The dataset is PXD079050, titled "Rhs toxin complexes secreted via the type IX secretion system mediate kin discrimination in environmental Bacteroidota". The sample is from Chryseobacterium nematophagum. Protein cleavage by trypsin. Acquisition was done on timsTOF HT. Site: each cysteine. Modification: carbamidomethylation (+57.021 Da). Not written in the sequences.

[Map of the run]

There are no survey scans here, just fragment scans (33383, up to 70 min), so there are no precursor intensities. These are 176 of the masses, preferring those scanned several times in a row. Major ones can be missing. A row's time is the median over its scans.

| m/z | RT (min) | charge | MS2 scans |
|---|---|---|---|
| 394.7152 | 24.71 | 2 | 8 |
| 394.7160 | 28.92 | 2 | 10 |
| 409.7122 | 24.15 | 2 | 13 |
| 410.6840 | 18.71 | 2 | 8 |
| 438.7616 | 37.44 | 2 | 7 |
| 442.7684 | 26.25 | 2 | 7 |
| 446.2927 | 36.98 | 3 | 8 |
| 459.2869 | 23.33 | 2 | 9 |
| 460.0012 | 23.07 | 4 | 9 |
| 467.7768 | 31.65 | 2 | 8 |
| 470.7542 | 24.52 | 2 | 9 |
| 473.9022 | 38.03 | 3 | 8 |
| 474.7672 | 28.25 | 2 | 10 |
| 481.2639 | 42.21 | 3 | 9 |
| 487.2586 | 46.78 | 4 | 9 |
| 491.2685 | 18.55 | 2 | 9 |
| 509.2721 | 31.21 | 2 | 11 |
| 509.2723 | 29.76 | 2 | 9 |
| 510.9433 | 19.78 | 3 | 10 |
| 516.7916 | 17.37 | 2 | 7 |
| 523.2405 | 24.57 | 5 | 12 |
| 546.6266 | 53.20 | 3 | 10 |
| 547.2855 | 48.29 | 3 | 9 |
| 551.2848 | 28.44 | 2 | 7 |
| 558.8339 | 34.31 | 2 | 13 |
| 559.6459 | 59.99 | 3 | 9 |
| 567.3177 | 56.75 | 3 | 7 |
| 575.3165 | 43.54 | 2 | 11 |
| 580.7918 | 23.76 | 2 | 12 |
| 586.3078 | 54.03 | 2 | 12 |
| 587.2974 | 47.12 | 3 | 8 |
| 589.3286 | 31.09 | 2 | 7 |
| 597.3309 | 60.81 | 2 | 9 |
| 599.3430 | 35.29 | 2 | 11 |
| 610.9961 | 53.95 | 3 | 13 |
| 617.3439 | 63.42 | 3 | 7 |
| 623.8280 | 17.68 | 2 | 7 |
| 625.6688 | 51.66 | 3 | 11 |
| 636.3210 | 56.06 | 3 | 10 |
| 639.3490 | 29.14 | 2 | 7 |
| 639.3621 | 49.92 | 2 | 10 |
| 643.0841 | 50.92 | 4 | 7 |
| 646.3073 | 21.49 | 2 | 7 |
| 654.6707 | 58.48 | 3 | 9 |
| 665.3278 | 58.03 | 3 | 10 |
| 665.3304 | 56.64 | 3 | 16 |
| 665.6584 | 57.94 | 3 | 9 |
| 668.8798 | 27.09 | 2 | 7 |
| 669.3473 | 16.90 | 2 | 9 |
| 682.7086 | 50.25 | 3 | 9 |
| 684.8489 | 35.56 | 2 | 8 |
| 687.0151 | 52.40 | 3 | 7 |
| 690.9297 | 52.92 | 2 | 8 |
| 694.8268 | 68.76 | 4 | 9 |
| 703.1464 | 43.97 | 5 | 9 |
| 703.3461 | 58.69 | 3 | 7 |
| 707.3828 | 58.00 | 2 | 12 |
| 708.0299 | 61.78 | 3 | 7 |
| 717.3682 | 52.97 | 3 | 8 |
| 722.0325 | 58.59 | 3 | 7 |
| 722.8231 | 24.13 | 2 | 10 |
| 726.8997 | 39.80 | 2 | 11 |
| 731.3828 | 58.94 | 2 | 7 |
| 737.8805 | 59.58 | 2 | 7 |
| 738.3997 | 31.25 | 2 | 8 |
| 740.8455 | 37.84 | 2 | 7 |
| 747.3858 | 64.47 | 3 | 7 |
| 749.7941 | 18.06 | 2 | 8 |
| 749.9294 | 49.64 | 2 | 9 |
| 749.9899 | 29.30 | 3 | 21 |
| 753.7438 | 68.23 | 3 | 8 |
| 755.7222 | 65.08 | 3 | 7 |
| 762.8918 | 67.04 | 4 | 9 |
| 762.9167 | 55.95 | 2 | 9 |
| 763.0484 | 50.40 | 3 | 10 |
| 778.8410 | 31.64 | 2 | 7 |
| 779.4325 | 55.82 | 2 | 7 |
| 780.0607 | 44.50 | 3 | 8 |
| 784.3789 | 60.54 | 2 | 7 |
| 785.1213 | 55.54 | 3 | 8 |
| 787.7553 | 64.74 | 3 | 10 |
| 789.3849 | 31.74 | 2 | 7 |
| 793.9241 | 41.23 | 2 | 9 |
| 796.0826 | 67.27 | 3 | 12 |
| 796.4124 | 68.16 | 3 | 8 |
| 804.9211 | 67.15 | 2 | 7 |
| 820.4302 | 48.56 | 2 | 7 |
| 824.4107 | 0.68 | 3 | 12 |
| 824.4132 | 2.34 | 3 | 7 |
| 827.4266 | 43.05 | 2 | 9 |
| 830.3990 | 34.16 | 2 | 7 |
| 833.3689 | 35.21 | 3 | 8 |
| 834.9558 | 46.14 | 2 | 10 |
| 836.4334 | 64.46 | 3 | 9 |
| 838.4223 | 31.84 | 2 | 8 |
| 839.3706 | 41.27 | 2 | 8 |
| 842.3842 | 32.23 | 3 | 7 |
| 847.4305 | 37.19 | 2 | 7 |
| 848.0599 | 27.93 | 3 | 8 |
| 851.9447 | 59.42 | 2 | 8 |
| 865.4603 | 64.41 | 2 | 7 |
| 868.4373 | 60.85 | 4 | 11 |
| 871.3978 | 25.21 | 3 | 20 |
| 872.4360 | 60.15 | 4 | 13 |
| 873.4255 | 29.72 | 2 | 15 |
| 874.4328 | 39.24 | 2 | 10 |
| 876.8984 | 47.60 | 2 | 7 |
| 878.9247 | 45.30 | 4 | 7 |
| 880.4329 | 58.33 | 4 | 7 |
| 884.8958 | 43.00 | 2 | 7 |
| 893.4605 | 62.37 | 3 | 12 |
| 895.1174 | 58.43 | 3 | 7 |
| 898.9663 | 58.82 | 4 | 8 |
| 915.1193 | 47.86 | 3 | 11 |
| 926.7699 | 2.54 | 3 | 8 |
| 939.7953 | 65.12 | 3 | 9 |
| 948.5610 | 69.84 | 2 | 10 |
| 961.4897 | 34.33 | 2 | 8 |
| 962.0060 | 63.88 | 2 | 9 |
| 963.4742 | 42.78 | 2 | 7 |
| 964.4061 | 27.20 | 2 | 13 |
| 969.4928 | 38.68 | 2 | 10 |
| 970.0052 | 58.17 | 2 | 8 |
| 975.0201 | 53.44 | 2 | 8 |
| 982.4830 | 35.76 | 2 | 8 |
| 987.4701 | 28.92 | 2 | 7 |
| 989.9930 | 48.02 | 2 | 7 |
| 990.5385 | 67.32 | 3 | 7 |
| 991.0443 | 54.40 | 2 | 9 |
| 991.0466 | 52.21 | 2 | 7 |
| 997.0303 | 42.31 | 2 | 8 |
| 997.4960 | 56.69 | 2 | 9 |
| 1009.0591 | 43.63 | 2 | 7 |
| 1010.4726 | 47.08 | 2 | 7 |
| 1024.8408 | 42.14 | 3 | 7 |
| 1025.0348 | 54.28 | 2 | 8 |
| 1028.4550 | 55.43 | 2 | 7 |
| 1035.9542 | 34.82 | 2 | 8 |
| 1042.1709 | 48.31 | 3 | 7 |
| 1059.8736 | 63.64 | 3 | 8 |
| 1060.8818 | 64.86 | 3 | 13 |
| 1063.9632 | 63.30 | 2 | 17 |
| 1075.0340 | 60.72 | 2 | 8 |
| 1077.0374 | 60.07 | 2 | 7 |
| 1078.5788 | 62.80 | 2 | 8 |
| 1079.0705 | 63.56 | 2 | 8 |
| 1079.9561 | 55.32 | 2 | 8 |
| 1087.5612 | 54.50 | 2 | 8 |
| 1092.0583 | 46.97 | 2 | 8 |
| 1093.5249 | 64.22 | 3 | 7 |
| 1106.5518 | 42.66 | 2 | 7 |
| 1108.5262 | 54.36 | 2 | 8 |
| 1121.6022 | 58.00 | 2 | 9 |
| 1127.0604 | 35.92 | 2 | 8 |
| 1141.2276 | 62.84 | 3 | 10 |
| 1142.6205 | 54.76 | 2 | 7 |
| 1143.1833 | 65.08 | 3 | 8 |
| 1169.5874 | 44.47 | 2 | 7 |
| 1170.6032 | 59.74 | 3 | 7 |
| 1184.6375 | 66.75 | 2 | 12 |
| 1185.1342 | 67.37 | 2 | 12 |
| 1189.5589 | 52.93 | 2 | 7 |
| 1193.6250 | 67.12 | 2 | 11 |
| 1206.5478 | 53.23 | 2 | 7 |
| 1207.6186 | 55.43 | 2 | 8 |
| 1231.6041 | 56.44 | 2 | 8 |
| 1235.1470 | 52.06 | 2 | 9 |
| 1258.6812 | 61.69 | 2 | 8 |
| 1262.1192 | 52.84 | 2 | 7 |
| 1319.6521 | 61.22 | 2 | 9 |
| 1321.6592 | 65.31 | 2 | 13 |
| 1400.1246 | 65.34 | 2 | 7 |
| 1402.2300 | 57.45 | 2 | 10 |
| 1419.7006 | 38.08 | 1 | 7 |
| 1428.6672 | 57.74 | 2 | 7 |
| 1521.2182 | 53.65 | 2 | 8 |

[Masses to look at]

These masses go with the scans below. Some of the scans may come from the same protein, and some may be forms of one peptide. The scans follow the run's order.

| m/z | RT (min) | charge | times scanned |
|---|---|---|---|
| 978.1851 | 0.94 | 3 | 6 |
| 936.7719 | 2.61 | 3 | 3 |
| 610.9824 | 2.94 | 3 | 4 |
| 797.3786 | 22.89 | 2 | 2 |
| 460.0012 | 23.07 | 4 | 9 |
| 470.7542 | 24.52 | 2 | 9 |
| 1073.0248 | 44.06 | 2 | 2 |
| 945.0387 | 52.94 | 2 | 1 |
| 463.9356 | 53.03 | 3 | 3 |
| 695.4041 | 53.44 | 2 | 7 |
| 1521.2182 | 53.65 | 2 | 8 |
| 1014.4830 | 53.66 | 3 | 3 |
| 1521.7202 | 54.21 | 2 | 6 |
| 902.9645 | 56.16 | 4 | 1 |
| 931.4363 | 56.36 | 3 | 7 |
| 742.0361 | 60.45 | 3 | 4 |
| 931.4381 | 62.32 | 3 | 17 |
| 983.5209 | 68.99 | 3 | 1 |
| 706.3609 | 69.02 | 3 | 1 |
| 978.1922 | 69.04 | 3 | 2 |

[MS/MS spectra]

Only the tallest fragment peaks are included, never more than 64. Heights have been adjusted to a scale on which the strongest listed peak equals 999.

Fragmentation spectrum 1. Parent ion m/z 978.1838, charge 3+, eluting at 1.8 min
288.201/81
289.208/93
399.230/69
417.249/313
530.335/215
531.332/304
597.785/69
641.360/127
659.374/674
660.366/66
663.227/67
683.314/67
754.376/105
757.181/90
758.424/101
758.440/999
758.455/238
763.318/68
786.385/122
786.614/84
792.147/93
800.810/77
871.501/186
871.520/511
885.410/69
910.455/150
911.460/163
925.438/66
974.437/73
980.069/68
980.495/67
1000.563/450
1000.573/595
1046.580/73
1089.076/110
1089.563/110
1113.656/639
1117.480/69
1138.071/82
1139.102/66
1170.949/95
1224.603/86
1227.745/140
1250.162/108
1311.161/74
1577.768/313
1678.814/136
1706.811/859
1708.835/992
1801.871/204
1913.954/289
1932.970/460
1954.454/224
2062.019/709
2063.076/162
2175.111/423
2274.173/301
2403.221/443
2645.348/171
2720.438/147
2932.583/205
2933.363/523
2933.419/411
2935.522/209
Suggested sequence: IVVFMNKVDMVDDAELLELVELELR
Est. probability: 0.99
Close rivals: none
Peaks accounted for:
m/z 758.440: y6
m/z 1706.811: b15
m/z 2062.019: b18
m/z 659.374: y5
m/z 1113.656: y9
m/z 871.520: y7
m/z 1932.970: b17
m/z 1000.563: y8
m/z 2403.221: b21
m/z 2175.111: b19
m/z 417.249: y3
m/z 1577.768: b14
m/z 2274.173: b20
m/z 530.335: y4
m/z 1801.871: b16-18
m/z 2645.348: b23
m/z 910.455: b16^2+
m/z 1678.814: a15
m/z 641.360: y5-18
m/z 1250.162: b22-17^2+
m/z 288.201: y2
m/z 1311.161: y22^2+
m/z 1046.580: b9
m/z 399.230: y3-18

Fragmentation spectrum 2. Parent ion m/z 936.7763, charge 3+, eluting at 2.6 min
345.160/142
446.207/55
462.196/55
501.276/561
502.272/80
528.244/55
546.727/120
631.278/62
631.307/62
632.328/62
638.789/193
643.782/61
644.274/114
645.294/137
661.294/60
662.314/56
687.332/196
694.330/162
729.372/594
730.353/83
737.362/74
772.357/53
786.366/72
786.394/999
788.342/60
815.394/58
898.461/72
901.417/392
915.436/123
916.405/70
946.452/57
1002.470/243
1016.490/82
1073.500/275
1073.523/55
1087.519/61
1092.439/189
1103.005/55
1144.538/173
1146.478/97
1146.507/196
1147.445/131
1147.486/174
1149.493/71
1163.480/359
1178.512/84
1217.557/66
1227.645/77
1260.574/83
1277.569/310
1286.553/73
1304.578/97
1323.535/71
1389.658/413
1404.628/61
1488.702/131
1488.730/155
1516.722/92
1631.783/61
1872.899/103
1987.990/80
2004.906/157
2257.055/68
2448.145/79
Suggested sequence: NM[Oxidation]VTGAAQM[Oxidation]DGAILVCAATDGPMPQTR
Est. probability: 0.90
Close rivals: none
Peaks accounted for:
m/z 786.394: y7
m/z 729.372: y6
m/z 501.276: y4
m/z 901.417: y8
m/z 1073.500: y10
m/z 1002.470: y9
m/z 1144.538: y11
m/z 2004.906: b20-18
m/z 644.274: b7-17
m/z 1872.899: y18
m/z 1304.578: y12
m/z 1516.722: y14
m/z 2448.145: y24
m/z 1286.553: y12-18
m/z 632.328: y5
m/z 643.782: y12-18^2+
m/z 661.294: b7
m/z 815.394: y15^2+
m/z 462.196: b4
m/z 528.244: y10-18^2+

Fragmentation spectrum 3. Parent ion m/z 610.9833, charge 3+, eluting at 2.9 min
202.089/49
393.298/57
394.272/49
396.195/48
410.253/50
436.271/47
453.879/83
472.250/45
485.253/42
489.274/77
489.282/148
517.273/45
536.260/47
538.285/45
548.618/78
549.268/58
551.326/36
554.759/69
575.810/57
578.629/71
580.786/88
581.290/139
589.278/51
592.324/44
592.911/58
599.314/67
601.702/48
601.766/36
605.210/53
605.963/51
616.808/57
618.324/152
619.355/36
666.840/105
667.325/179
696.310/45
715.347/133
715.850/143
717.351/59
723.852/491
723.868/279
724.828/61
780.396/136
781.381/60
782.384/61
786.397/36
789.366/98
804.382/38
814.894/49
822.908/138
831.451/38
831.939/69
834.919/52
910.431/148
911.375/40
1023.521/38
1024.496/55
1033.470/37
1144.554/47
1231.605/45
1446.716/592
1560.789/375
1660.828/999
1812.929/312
Suggested sequence: GITINTAHIEYETVNR
Est. probability: 0.99
Close rivals: none
Peaks accounted for:
m/z 1660.828: y14
m/z 1446.716: y12
m/z 723.852: y12^2+
m/z 618.324: y5
m/z 910.431: y7
m/z 715.850: y12-17^2+ M+1
m/z 780.396: y13^2+
m/z 715.347: y12-17^2+
m/z 666.840: y11^2+
m/z 580.786: y9^2+
m/z 489.274: y4
m/z 781.381: y6
m/z 472.250: y4-17
m/z 517.273: b10-17^2+
m/z 1231.605: y10
m/z 1023.521: y8

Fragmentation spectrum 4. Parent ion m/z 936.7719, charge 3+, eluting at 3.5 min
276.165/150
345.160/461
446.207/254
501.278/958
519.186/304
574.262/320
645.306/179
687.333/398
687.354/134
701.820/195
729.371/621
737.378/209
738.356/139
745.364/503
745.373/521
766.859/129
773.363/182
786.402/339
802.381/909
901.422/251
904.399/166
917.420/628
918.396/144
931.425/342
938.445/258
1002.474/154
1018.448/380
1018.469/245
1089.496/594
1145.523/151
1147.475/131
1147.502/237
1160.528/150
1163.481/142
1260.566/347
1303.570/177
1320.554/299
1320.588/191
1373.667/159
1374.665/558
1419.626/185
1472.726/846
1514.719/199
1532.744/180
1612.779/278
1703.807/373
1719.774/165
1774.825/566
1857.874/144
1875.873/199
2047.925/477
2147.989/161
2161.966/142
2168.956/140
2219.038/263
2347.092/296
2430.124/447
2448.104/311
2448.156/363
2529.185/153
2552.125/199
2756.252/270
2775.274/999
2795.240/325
Suggested sequence: NMVTGAAQM[Oxidation]DGAILVCAATDGPM[Oxidation]PQTR
Est. probability: 0.99
Close rivals: none
Peaks accounted for:
m/z 501.278: y4
m/z 802.381: y7
m/z 917.420: y8
m/z 1089.496: y10
m/z 745.364: y6
m/z 345.160: b3
m/z 574.262: b6
m/z 1320.554: y12
m/z 446.207: b4
m/z 1018.469: y9
m/z 1514.719: y14-18
m/z 701.820: y13-17^2+
m/z 1419.626: y13
m/z 773.363: b8
m/z 1532.744: y14
m/z 645.306: b7
m/z 1719.774: b17
m/z 1160.528: y11
m/z 276.165: y2
m/z 1163.481: b12
m/z 766.859: y14^2+

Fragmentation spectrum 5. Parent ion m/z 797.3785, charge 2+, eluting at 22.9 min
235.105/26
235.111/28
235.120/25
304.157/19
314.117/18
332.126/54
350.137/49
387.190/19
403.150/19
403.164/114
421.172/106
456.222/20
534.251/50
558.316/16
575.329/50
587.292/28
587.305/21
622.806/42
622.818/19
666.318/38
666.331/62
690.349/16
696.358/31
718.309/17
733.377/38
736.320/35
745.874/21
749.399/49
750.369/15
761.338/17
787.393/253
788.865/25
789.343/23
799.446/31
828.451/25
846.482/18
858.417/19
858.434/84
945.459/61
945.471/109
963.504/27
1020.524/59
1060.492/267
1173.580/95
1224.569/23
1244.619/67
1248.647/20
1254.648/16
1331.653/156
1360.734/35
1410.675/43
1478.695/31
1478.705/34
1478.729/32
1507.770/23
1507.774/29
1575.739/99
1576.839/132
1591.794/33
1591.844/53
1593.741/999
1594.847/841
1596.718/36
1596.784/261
Suggested sequence: DFSAIDSAPEEKER
Est. probability: 0.99
Close rivals: none
Peaks accounted for:
m/z 1593.741: p
m/z 1060.492: y9
m/z 787.393: y6
m/z 1331.653: y12
m/z 403.164: b4-18
m/z 421.172: b4
m/z 1173.580: y10
m/z 858.434: y7
m/z 1244.619: y11
m/z 666.331: y12^2+
m/z 945.459: y8
m/z 332.126: b3-18
m/z 534.251: b5
m/z 350.137: b3
m/z 622.806: y11^2+
m/z 736.320: b7
m/z 1478.705: y13
m/z 587.292: y10^2+
m/z 235.105: a2
m/z 788.865: p-17^2+
m/z 789.343: b8-18
m/z 304.157: y2
m/z 387.190: int(EEK)
m/z 718.309: b7-18
m/z 690.349: y5

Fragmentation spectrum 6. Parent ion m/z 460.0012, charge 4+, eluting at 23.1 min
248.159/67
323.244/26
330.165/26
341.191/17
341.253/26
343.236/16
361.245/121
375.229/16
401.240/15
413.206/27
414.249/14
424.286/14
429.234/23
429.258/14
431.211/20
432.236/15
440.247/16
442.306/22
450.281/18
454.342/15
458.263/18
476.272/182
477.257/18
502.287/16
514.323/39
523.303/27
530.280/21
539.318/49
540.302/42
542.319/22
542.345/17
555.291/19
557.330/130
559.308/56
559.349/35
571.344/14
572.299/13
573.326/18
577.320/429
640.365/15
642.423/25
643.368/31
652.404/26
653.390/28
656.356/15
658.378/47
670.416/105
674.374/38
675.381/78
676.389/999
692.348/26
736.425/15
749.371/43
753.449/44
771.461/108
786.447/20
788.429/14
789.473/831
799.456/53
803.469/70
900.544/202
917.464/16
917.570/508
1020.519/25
Suggested sequence: NKPHLNIGTIGHVDHGK
Est. probability: 0.90
Close rivals: none
Peaks accounted for:
m/z 799.456: b7-18
m/z 749.371: y7
m/z 692.348: y6
m/z 1020.519: y10
m/z 429.234: b8-17^2+
m/z 555.291: y5
m/z 477.257: b4
m/z 573.326: b11^2+
m/z 341.191: y3

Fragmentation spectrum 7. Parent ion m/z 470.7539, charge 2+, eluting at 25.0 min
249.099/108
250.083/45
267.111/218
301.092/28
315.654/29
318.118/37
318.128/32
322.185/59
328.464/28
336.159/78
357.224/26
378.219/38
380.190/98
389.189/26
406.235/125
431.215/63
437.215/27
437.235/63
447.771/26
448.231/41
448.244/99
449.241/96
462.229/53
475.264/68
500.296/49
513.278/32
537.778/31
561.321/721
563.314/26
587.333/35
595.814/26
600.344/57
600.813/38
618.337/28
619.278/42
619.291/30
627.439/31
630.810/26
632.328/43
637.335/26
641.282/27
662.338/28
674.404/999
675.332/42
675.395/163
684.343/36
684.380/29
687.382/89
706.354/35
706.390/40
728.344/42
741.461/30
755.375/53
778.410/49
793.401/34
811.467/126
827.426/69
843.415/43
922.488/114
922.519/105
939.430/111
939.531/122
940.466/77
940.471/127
Suggested sequence: EHILLCR
Est. probability: 0.99
Close rivals: none
Peaks accounted for:
m/z 674.404: y5
m/z 561.321: y4
m/z 267.111: b2
m/z 811.467: y6
m/z 406.235: y6^2+
m/z 249.099: b2-18
m/z 380.190: b3
m/z 475.264: b4-18
m/z 431.215: y3-17
m/z 500.296: int(ILLC)
m/z 448.231: y3
m/z 318.128: y2-17

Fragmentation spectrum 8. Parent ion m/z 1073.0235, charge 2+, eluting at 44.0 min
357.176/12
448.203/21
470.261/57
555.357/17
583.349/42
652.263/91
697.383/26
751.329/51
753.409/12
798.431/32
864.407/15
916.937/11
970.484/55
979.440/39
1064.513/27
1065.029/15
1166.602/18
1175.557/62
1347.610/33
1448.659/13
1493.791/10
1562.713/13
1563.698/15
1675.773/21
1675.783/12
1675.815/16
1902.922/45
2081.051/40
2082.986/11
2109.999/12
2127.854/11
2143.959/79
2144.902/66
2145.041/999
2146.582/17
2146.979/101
Suggested sequence: IEAGVINTGDPVDIVGM[Oxidation]GDEK
Est. probability: 0.99
Close rivals: none
Peaks accounted for:
m/z 2145.041: p
m/z 652.263: y6
m/z 1175.557: y11
m/z 470.261: b5
m/z 970.484: b10
m/z 751.329: y7
m/z 1902.922: y19
m/z 583.349: b6
m/z 979.440: y9
m/z 1347.610: y13
m/z 798.431: b8
m/z 1064.513: p-17^2+
m/z 697.383: b7
m/z 448.203: y4
m/z 1166.602: b12
m/z 864.407: y8
m/z 1448.659: y14
m/z 1562.713: y15
m/z 357.176: int(EAGV)
m/z 1675.783: y16
m/z 1493.791: b15

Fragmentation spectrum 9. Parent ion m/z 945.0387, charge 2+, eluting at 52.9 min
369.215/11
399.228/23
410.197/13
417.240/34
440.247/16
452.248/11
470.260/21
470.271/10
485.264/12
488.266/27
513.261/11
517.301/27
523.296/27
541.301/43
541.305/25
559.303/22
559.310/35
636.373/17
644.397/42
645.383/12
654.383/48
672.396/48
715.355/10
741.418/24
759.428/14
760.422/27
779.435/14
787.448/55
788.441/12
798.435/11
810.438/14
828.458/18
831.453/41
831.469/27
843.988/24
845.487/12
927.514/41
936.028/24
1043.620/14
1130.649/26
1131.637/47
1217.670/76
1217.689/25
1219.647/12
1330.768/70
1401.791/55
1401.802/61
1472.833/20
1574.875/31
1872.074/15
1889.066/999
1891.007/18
Suggested sequence: TTLTAAISSVLAN[Deamidated]KGLAEK
Est. probability: 0.95
Close rivals: none
Peaks accounted for:
m/z 1889.066: p
m/z 1217.670: y12
m/z 1330.768: y13
m/z 787.448: y16^2+
m/z 1401.791: y14
m/z 672.396: b7
m/z 654.383: b7-18
m/z 541.301: b6-18
m/z 644.397: a7
m/z 927.514: b10-18
m/z 831.453: y8
m/z 559.310: b6
m/z 417.240: b4
m/z 760.422: y7
m/z 488.266: b5
m/z 517.301: y5
m/z 1130.649: y11
m/z 741.418: b8-18
m/z 936.028: p-18^2+
m/z 843.988: y17^2+
m/z 399.228: b4-18
m/z 470.260: b5-18
m/z 1472.833: y15
m/z 828.458: b9-18
m/z 759.428: b8
m/z 1043.620: y10
m/z 645.383: y6

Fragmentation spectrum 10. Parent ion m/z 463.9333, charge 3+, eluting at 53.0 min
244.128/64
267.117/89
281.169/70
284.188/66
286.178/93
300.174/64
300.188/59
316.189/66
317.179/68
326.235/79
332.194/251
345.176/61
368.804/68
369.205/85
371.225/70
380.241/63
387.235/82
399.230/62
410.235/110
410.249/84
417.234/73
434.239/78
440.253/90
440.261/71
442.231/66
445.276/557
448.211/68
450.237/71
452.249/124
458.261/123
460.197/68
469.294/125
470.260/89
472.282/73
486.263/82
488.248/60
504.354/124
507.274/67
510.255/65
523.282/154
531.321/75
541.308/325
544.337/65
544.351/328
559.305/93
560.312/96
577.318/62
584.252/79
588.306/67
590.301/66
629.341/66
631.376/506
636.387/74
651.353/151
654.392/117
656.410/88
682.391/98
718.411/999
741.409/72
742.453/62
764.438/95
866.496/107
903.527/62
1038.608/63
Compared with scan 9, this peptide measures about 499.28 Da lighter. The peaks in common include scan 9's b4 and b6. Shifted by that mass: scan 9's y11 to 631.376 (y6 here).
Suggested sequence: TTLTAAISSVLANK
Est. probability: 0.90
Close rivals: none
Peaks accounted for:
m/z 718.411: y7
m/z 445.276: y4
m/z 631.376: y6
m/z 544.351: y5
m/z 541.308: b6-18
m/z 332.194: y3
m/z 458.261: p-17^3+
m/z 654.392: b7-18
m/z 286.178: int(LTA)
m/z 559.305: b6
m/z 470.260: b5-18
m/z 417.234: b4
m/z 741.409: b8-18
m/z 316.189: b3
m/z 244.128: y2-17
m/z 399.230: b4-18

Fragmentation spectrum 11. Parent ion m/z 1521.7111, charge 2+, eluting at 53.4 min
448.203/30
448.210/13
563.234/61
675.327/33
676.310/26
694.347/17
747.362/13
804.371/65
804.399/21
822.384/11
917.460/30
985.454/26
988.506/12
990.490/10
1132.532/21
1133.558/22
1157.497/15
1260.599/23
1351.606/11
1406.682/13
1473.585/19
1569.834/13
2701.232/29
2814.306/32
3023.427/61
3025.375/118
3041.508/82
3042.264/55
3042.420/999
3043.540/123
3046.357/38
Suggested sequence: DLLSTYEYDGDNSPVIQGSALGALN[Deamidated]GDEK
Est. probability: 0.98
Close rivals: none
Peaks accounted for:
m/z 3042.420: p
m/z 804.371: y8
m/z 563.234: y5
m/z 675.327: b6-18
m/z 2814.306: y27
m/z 917.460: y9
m/z 448.203: y4
m/z 2701.232: y26
m/z 985.454: b8
m/z 676.310: y6
m/z 1260.599: y13
m/z 1132.532: y12
m/z 1473.585: b13
m/z 1157.497: b10
m/z 1569.834: y16
m/z 747.362: y7
m/z 988.506: y10
m/z 822.384: b7

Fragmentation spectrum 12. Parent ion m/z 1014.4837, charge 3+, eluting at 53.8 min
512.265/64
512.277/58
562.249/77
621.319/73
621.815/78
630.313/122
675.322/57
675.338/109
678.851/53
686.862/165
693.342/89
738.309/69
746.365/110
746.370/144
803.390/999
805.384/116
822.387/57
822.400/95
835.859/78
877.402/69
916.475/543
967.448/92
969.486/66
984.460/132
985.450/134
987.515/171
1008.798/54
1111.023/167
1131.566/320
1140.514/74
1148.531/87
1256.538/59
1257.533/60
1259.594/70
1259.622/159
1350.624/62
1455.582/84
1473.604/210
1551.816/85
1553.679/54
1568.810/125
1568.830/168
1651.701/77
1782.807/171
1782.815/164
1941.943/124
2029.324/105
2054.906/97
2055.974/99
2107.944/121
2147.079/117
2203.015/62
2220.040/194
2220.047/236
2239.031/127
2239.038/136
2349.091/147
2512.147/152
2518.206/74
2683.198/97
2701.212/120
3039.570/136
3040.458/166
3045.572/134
Compared with scan 11, this peptide measures about 0.98 Da lighter. Shared peaks include that scan's b7, b8 and b13. Moved by the same mass: scan 11's y5 to 562.249, y6 to 675.338, y7 to 746.370, y8 to 803.390, y9 to 916.475.
Suggested sequence: DLLSTYEYDGDNSPVIQGSALGALNGDEK
Est. probability: 0.99
Close rivals: none
Peaks accounted for:
m/z 803.390: y8
m/z 916.475: y9
m/z 1131.566: y12
m/z 1473.604: b13
m/z 2220.040: y22
m/z 1782.807: b16
m/z 987.515: y10
m/z 1568.830: y16
m/z 686.862: y14^2+
m/z 1259.622: y13
m/z 2512.147: y24
m/z 2349.091: y23
m/z 746.370: y7
m/z 2239.038: b21
m/z 985.450: b8
m/z 1941.943: y20
m/z 630.313: y13^2+
m/z 2107.944: b20-18
m/z 675.338: y6
m/z 2683.198: y26-17
m/z 2054.906: b19
m/z 967.448: b8-18
m/z 693.342: b6
m/z 1551.816: y16-17
m/z 1455.582: b13-18
m/z 621.815: y13-18^2+ M+1
m/z 562.249: y5
m/z 1651.701: b15-18
m/z 621.319: y13-18^2+
m/z 969.486: y10-18
m/z 2203.015: y22-17
m/z 1350.624: y26^2+
m/z 512.277: b5-18
m/z 822.387: b7
m/z 1008.798: p-17^3+

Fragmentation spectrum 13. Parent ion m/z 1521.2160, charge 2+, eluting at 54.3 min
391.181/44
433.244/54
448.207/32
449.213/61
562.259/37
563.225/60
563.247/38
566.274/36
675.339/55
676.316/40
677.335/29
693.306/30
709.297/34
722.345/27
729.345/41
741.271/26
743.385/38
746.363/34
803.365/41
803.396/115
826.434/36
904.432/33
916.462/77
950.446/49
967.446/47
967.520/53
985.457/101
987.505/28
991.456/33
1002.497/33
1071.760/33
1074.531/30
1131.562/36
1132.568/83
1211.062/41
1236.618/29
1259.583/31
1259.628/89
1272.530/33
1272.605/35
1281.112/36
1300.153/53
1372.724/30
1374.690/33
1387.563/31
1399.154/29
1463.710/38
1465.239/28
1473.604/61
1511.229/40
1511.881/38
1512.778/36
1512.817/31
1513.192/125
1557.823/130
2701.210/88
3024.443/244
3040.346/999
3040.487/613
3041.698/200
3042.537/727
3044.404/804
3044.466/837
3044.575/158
The same neutral mass as scan 12, in a different charge state and at about the same time. Shared peaks include that scan's b13, y6, y7, y8, y9, y10, y12 and y13.
Suggested sequence: DLLSTYEYDGDNSPVIQGSALGALNGDEK
Est. probability: 0.90
Close rivals: none
Peaks accounted for:
m/z 803.396: y8
m/z 985.457: b8
m/z 1259.628: y13
m/z 916.462: y9
m/z 1473.604: b13
m/z 675.339: y6
m/z 967.446: b8-18
m/z 391.181: y3
m/z 729.345: y7-17
m/z 1463.710: y28^2+
m/z 1131.562: y12
m/z 746.363: y7
m/z 1272.530: b11
m/z 448.207: y4
m/z 1074.531: y11
m/z 1372.724: y14
m/z 987.505: y10

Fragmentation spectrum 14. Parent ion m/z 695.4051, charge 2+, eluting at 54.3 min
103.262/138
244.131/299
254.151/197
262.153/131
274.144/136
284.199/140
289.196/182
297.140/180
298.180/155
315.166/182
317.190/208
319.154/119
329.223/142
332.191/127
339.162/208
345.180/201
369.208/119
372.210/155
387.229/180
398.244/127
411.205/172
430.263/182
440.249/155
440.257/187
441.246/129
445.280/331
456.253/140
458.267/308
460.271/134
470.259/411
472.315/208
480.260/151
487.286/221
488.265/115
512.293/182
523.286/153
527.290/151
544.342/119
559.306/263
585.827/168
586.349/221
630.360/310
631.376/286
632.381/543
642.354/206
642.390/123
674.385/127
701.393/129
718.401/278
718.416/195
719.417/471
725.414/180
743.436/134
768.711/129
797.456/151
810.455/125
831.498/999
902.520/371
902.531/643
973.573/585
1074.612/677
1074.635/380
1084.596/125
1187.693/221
Same neutral mass as scan 10, at another charge. Shared peaks include scan 10's b6, y3, y4, y5, y6 and y7.
Suggested sequence: TTLTAAISSVLANK
Est. probability: 0.99
Close rivals: none
Peaks accounted for:
m/z 831.498: y8
m/z 1074.612: y11
m/z 902.531: y9
m/z 973.573: y10
m/z 470.259: b5-18
m/z 445.280: y4
m/z 244.131: y2-17
m/z 631.376: y6
m/z 559.306: b6
m/z 487.286: y10^2+
m/z 1187.693: y12
m/z 718.416: y7
m/z 315.166: y3-17
m/z 298.180: b3-18
m/z 701.393: y7-17
m/z 332.191: y3
m/z 544.342: y5
m/z 488.265: b5

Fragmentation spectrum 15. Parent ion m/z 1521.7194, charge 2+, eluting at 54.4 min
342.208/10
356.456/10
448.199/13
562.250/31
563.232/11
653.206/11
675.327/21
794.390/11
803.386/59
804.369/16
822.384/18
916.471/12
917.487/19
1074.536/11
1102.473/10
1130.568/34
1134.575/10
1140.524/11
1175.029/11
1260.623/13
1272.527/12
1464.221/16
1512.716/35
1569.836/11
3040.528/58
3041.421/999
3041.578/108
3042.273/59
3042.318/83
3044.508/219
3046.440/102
Suggested sequence: DLLSTYEYDGDNSPVIQ[Deamidated]GSALGALNGDEK
Est. probability: 0.45
Close rivals: DLLSTYEYDGDNSPVIQGSALGALNGDEK picked at isotope +1, probability 0.40; something unlisted, probability 0.15
Either deamidation, or the instrument picked a heavier isotope.
Peaks accounted for, taking the likeliest candidate:
m/z 803.386: y8
m/z 1512.716: p-18^2+
m/z 562.250: y5
m/z 675.327: y6
m/z 822.384: b7
m/z 804.369: b7-18
m/z 1464.221: y28^2+
m/z 1260.623: y13
m/z 448.199: y4
m/z 916.471: y9
m/z 1272.527: b11
m/z 1074.536: y11
m/z 794.390: a7
m/z 1569.836: y16
m/z 342.208: b3

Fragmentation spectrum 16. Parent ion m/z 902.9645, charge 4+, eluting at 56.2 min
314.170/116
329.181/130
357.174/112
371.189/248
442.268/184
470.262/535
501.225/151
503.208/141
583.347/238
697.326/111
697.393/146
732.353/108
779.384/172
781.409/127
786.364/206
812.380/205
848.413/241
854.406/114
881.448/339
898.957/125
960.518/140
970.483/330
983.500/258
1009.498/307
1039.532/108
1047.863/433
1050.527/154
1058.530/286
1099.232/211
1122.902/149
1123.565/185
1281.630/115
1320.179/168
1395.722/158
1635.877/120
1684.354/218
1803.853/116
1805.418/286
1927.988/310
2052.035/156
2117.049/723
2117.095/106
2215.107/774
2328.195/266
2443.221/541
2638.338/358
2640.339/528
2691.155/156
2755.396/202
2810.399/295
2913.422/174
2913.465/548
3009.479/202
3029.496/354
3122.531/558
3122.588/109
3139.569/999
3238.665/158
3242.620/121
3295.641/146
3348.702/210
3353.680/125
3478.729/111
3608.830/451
Against scan 8, this peptide measures about 1463.80 Da heavier. Recurring here: that scan's b5, b6, b7 and b10. Shifted by that mass: that scan's y7 to 2215.107 (y20 here), y8 to 2328.195 (y21 here), y9 to 2443.221 (y22 here), y16 to 3139.569 (y29 here).
Suggested sequence: IEAGVINTGDPVDIVGMGDEKLTSTITGVEM[Oxidation]FRK
Est. probability: 0.90
Close rivals: none
Peaks accounted for:
m/z 3139.569: y29
m/z 2215.107: y20
m/z 3122.531: y29-17
m/z 2443.221: y22
m/z 470.262: b5
m/z 3608.830: p
m/z 970.483: b10
m/z 1927.988: y17
m/z 1009.498: y28^3+
m/z 1058.530: y19^2+
m/z 2328.195: y21
m/z 983.500: y8
m/z 371.189: b4
m/z 583.347: b6
m/z 1099.232: y31^3+
m/z 3348.702: y32-18
m/z 3009.479: y28-17
m/z 442.268: a5
m/z 1320.179: y24^2+
m/z 3238.665: y30
m/z 2052.035: y19-64
m/z 1050.527: b11-17
m/z 1122.902: y32^3+
m/z 697.393: b7
m/z 3295.641: y31
m/z 329.181: int(INT)
m/z 781.409: b8-17
m/z 3242.620: b32-64
m/z 314.170: b3
m/z 1281.630: b13
m/z 357.174: int(EAGV)
m/z 3478.729: y33-17

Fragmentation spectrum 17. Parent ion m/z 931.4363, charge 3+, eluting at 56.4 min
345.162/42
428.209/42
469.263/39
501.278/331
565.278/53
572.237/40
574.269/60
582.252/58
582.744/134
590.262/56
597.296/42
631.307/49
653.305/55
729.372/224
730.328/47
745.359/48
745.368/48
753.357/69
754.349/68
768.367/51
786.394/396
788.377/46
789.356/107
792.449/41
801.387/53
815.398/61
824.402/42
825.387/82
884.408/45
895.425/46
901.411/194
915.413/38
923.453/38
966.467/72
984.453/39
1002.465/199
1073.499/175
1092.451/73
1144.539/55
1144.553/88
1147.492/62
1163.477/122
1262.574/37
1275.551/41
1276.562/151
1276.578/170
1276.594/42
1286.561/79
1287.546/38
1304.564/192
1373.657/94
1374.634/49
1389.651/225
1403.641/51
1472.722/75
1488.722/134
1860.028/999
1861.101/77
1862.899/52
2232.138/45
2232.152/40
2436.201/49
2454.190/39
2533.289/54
Against scan 4, the neutral mass is about 16.01 Da lighter. Recurring here: that scan's b12 and y4. Moved by the same mass: scan 4's y6 to 729.372, y8 to 901.411, y9 to 1002.465, y10 to 1073.499, y11 to 1144.539.
Suggested sequence: NM[Oxidation]VTGAAQMDGAILVCAATDGPMPQTR
Est. probability: 0.75
Close rivals: NMVTGAAQM[Oxidation]DGAILVCAATDGPMPQTR, probability 0.25
These differ only in where the modification sits.
Peaks accounted for, taking the likeliest candidate:
m/z 786.394: y7
m/z 501.278: y4
m/z 1389.651: b14
m/z 729.372: y6
m/z 1002.465: y9
m/z 901.411: y8
m/z 1304.564: y12
m/z 1073.499: y10
m/z 1276.562: b13
m/z 1488.722: b15
m/z 1163.477: b12
m/z 789.356: b8
m/z 1286.561: y12-18
m/z 1092.451: b11
m/z 815.398: y15^2+
m/z 590.262: b6
m/z 1144.539: y11
m/z 1403.641: y13
m/z 597.296: b7-64
m/z 984.453: y9-18
m/z 1287.546: y12-17

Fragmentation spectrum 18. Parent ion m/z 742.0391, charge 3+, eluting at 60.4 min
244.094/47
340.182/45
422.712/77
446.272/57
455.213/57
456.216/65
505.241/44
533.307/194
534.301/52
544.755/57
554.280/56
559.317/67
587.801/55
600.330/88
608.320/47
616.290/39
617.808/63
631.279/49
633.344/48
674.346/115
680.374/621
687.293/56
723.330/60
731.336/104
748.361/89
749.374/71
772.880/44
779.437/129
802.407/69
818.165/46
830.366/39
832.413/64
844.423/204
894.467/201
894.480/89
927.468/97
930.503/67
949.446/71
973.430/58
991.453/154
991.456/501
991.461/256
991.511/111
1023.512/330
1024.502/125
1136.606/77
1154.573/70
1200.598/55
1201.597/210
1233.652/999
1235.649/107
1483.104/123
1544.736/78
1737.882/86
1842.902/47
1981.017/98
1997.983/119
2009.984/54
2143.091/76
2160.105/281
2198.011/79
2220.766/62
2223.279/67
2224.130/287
Suggested sequence: DQDKPFLM[Oxidation]PIEDVFSITGR
Est. probability: 0.99
Close rivals: none
Peaks accounted for:
m/z 1233.652: y11
m/z 680.374: y6
m/z 991.456: b8
m/z 1023.512: y9
m/z 1201.597: b10
m/z 844.423: b7
m/z 894.467: y8
m/z 533.307: y5
m/z 779.437: y7
m/z 731.336: b6
m/z 1981.017: y17
m/z 1737.882: y15
m/z 1544.736: b13
m/z 422.712: b7^2+
m/z 1136.606: y10
m/z 723.330: b12^2+
m/z 973.430: b8-18
m/z 544.755: b9^2+
m/z 455.213: int(PIED)
m/z 446.272: y4
m/z 554.280: int(PIEDV)
m/z 244.094: b2
m/z 608.320: y11-18^2+
m/z 772.880: b13^2+

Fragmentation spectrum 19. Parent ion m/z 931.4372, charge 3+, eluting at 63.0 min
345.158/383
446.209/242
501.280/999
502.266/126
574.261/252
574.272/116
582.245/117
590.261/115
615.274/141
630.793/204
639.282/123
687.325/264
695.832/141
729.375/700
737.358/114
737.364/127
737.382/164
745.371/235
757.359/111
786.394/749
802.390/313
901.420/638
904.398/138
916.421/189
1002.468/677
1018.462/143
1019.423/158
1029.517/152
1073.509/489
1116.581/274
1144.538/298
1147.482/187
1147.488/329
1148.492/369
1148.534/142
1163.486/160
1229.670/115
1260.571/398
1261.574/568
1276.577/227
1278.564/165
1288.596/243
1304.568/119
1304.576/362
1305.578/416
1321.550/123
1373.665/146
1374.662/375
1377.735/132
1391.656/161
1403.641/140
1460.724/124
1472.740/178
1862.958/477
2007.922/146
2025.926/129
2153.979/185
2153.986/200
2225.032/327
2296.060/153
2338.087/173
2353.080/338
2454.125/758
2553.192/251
Relative to scan 4, this peptide measures about 16.00 Da lighter. The peaks in common include that scan's b3, b4, b6, b12 and y4. Shifted by that mass: scan 4's y6 to 729.375, y7 to 786.394, y8 to 901.420, y9 to 1002.468, y10 to 1073.509.
Suggested sequence: NMVTGAAQM[Oxidation]DGAILVCAATDGPMPQTR
Est. probability: 0.98
Close rivals: none
Peaks accounted for:
m/z 501.280: y4
m/z 786.394: y7
m/z 729.375: y6
m/z 1002.468: y9
m/z 901.420: y8
m/z 1073.509: y10
m/z 1305.578: y12 M+1
m/z 345.158: b3
m/z 1304.576: y12
m/z 1144.538: y11
m/z 574.261: b6
m/z 446.209: b4
m/z 1276.577: b13
m/z 1163.486: b12
m/z 1403.641: y13

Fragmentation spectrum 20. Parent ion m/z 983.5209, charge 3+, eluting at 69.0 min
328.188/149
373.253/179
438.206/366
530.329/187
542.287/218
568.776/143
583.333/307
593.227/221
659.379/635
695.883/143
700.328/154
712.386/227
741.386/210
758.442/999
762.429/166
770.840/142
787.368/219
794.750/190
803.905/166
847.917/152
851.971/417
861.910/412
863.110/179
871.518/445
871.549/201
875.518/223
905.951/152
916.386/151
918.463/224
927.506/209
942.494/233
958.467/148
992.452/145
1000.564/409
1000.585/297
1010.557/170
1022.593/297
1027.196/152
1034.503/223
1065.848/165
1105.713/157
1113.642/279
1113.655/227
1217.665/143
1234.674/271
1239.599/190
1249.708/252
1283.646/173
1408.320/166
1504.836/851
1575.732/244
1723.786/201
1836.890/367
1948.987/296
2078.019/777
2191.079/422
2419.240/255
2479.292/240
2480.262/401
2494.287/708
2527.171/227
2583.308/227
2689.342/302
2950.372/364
Against scan 1, the neutral mass is about 16.01 Da heavier. Shared peaks include that scan's y4, y5, y6, y7, y8 and y9. Shifted by that mass, divided by the ion's charge: scan 1's b16^2+ to 918.463, b17 to 1948.987, b18 to 2078.019, b19 to 2191.079, b21 to 2419.240.
Suggested sequence: IVVFMNKVDM[Oxidation]VDDAELLELVELELR
Est. probability: 0.50
Close rivals: IVVFM[Oxidation]NKVDMVDDAELLELVELELR, probability 0.40
These differ only in where the modification sits.
Peaks accounted for, taking the likeliest candidate:
m/z 758.442: y6
m/z 2078.019: b18
m/z 659.379: y5
m/z 871.518: y7
m/z 2191.079: b19
m/z 861.910: b15^2+
m/z 1000.564: y8
m/z 1948.987: b17
m/z 2419.240: b21
m/z 1575.732: b14-18
m/z 1113.655: y9
m/z 918.463: b16^2+
m/z 530.329: y4
m/z 762.429: y13-18^2+

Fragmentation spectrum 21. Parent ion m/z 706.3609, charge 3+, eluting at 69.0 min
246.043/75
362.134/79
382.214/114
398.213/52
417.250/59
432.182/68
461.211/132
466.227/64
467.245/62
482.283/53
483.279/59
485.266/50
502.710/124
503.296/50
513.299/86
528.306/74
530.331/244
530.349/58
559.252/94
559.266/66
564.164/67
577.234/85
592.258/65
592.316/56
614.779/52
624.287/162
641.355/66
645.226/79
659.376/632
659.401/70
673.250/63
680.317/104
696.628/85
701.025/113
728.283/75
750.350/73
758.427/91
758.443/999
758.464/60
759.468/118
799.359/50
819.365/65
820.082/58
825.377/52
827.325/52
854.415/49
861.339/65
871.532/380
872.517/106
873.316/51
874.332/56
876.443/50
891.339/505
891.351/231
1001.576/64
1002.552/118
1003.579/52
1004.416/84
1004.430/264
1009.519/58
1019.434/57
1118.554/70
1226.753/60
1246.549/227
Relative to scan 1, the neutral mass is about 815.47 Da lighter. The peaks in common include that scan's y3, y4, y5, y6 and y7. Moved by the same mass: scan 1's b15 to 891.339 (b8 here), b18 to 1246.549 (b11 here).
Suggested sequence: VDM[Oxidation]VDDAELLELVELELR
Est. probability: 0.99
Close rivals: none
Peaks accounted for:
m/z 758.443: y6
m/z 659.376: y5
m/z 891.339: b8
m/z 871.532: y7
m/z 1004.430: b9
m/z 530.331: y4
m/z 1246.549: b11
m/z 461.211: b4
m/z 513.299: y4-17
m/z 362.134: b3
m/z 641.355: y5-18
m/z 673.250: b6-18
m/z 1226.753: y10
m/z 417.250: y3
m/z 1009.519: y17^2+
m/z 873.316: b8-18
m/z 485.266: int(ELLE)

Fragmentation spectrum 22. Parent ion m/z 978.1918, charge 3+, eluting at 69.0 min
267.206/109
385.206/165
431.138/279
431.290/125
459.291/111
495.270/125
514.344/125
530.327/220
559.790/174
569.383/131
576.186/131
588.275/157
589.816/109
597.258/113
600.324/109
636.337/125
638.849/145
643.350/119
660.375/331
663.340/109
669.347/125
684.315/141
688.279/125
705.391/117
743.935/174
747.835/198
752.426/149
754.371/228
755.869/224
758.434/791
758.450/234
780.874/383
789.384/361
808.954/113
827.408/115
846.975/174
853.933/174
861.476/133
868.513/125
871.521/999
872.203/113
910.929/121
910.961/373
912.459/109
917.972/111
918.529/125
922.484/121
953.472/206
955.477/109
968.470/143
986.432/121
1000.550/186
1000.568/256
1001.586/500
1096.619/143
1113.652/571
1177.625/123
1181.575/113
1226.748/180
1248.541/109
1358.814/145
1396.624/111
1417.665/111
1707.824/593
The same precursor as scan 1, but 67 min later. The peaks in common include that scan's y4, y6, y7, y8 and y9.
Suggested sequence: IVVFMNKVDMVDDAELLELVELELR
Est. probability: 0.90
Close rivals: none
Peaks accounted for:
m/z 871.521: y7
m/z 758.434: y6
m/z 1113.652: y9
m/z 780.874: b14-17^2+
m/z 789.384: b14^2+
m/z 431.138: int(DDAE)
m/z 1000.568: y8
m/z 530.327: y4
m/z 1226.748: y10
m/z 638.849: b11^2+
m/z 1096.619: y9-17
m/z 1177.625: b10
m/z 705.391: y12-17^2+
m/z 459.291: b4

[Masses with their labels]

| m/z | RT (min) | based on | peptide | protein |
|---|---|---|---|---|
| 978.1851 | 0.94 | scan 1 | IVVFMNKVDMVDDAELLELVELELR | tuf |
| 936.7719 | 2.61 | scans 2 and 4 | NMVTGAAQM[Oxidation]DGAILVCAATDGPM[Oxidation]PQTR | tuf |
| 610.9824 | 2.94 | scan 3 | GITINTAHIEYETVNR | tuf |
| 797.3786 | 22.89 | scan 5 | DFSAIDSAPEEKER | tuf |
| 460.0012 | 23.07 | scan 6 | NKPHLNIGTIGHVDHGK | tuf |
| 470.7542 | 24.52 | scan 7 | EHILLCR | tuf |
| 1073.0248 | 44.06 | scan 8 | IEAGVINTGDPVDIVGM[Oxidation]GDEK | tuf |
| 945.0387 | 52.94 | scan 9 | TTLTAAISSVLAN[Deamidated]KGLAEK | tuf |
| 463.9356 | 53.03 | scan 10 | TTLTAAISSVLANK | tuf |
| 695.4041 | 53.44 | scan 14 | TTLTAAISSVLANK | tuf |
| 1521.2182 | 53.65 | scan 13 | DLLSTYEYDGDNSPVIQGSALGALNGDEK | tuf |
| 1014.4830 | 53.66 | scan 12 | DLLSTYEYDGDNSPVIQGSALGALNGDEK | tuf |
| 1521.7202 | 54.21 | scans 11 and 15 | DLLSTYEYDGDNSPVIQGSALGALN[Deamidated]GDEK | tuf |
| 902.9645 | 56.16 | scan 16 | IEAGVINTGDPVDIVGMGDEKLTSTITGVEM[Oxidation]FRK | tuf |
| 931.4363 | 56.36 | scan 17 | NM[Oxidation]VTGAAQMDGAILVCAATDGPMPQTR (site uncertain) | tuf |
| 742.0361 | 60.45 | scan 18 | DQDKPFLM[Oxidation]PIEDVFSITGR | tuf |
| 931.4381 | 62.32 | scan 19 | NMVTGAAQM[Oxidation]DGAILVCAATDGPMPQTR | tuf |
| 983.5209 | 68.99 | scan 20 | IVVFMNKVDM[Oxidation]VDDAELLELVELELR (site uncertain) | tuf |
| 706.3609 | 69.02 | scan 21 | VDM[Oxidation]VDDAELLELVELELR | tuf |
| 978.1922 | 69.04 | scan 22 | IVVFMNKVDMVDDAELLELVELELR | tuf |

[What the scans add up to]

- Scans 1, 2, 3, 4, 5, 6, 7, 8, 9, 10, 11, 12, 13, 14, 15, 16, 17, 18, 19, 20, 21 and 22: 13 peptides of Elongation factor Tu (tuf, A0A3M7L765). These scans cover residues 9-44, 46-75, 91-124, 131-184, 206-224 and 232-265 of its 395 residues.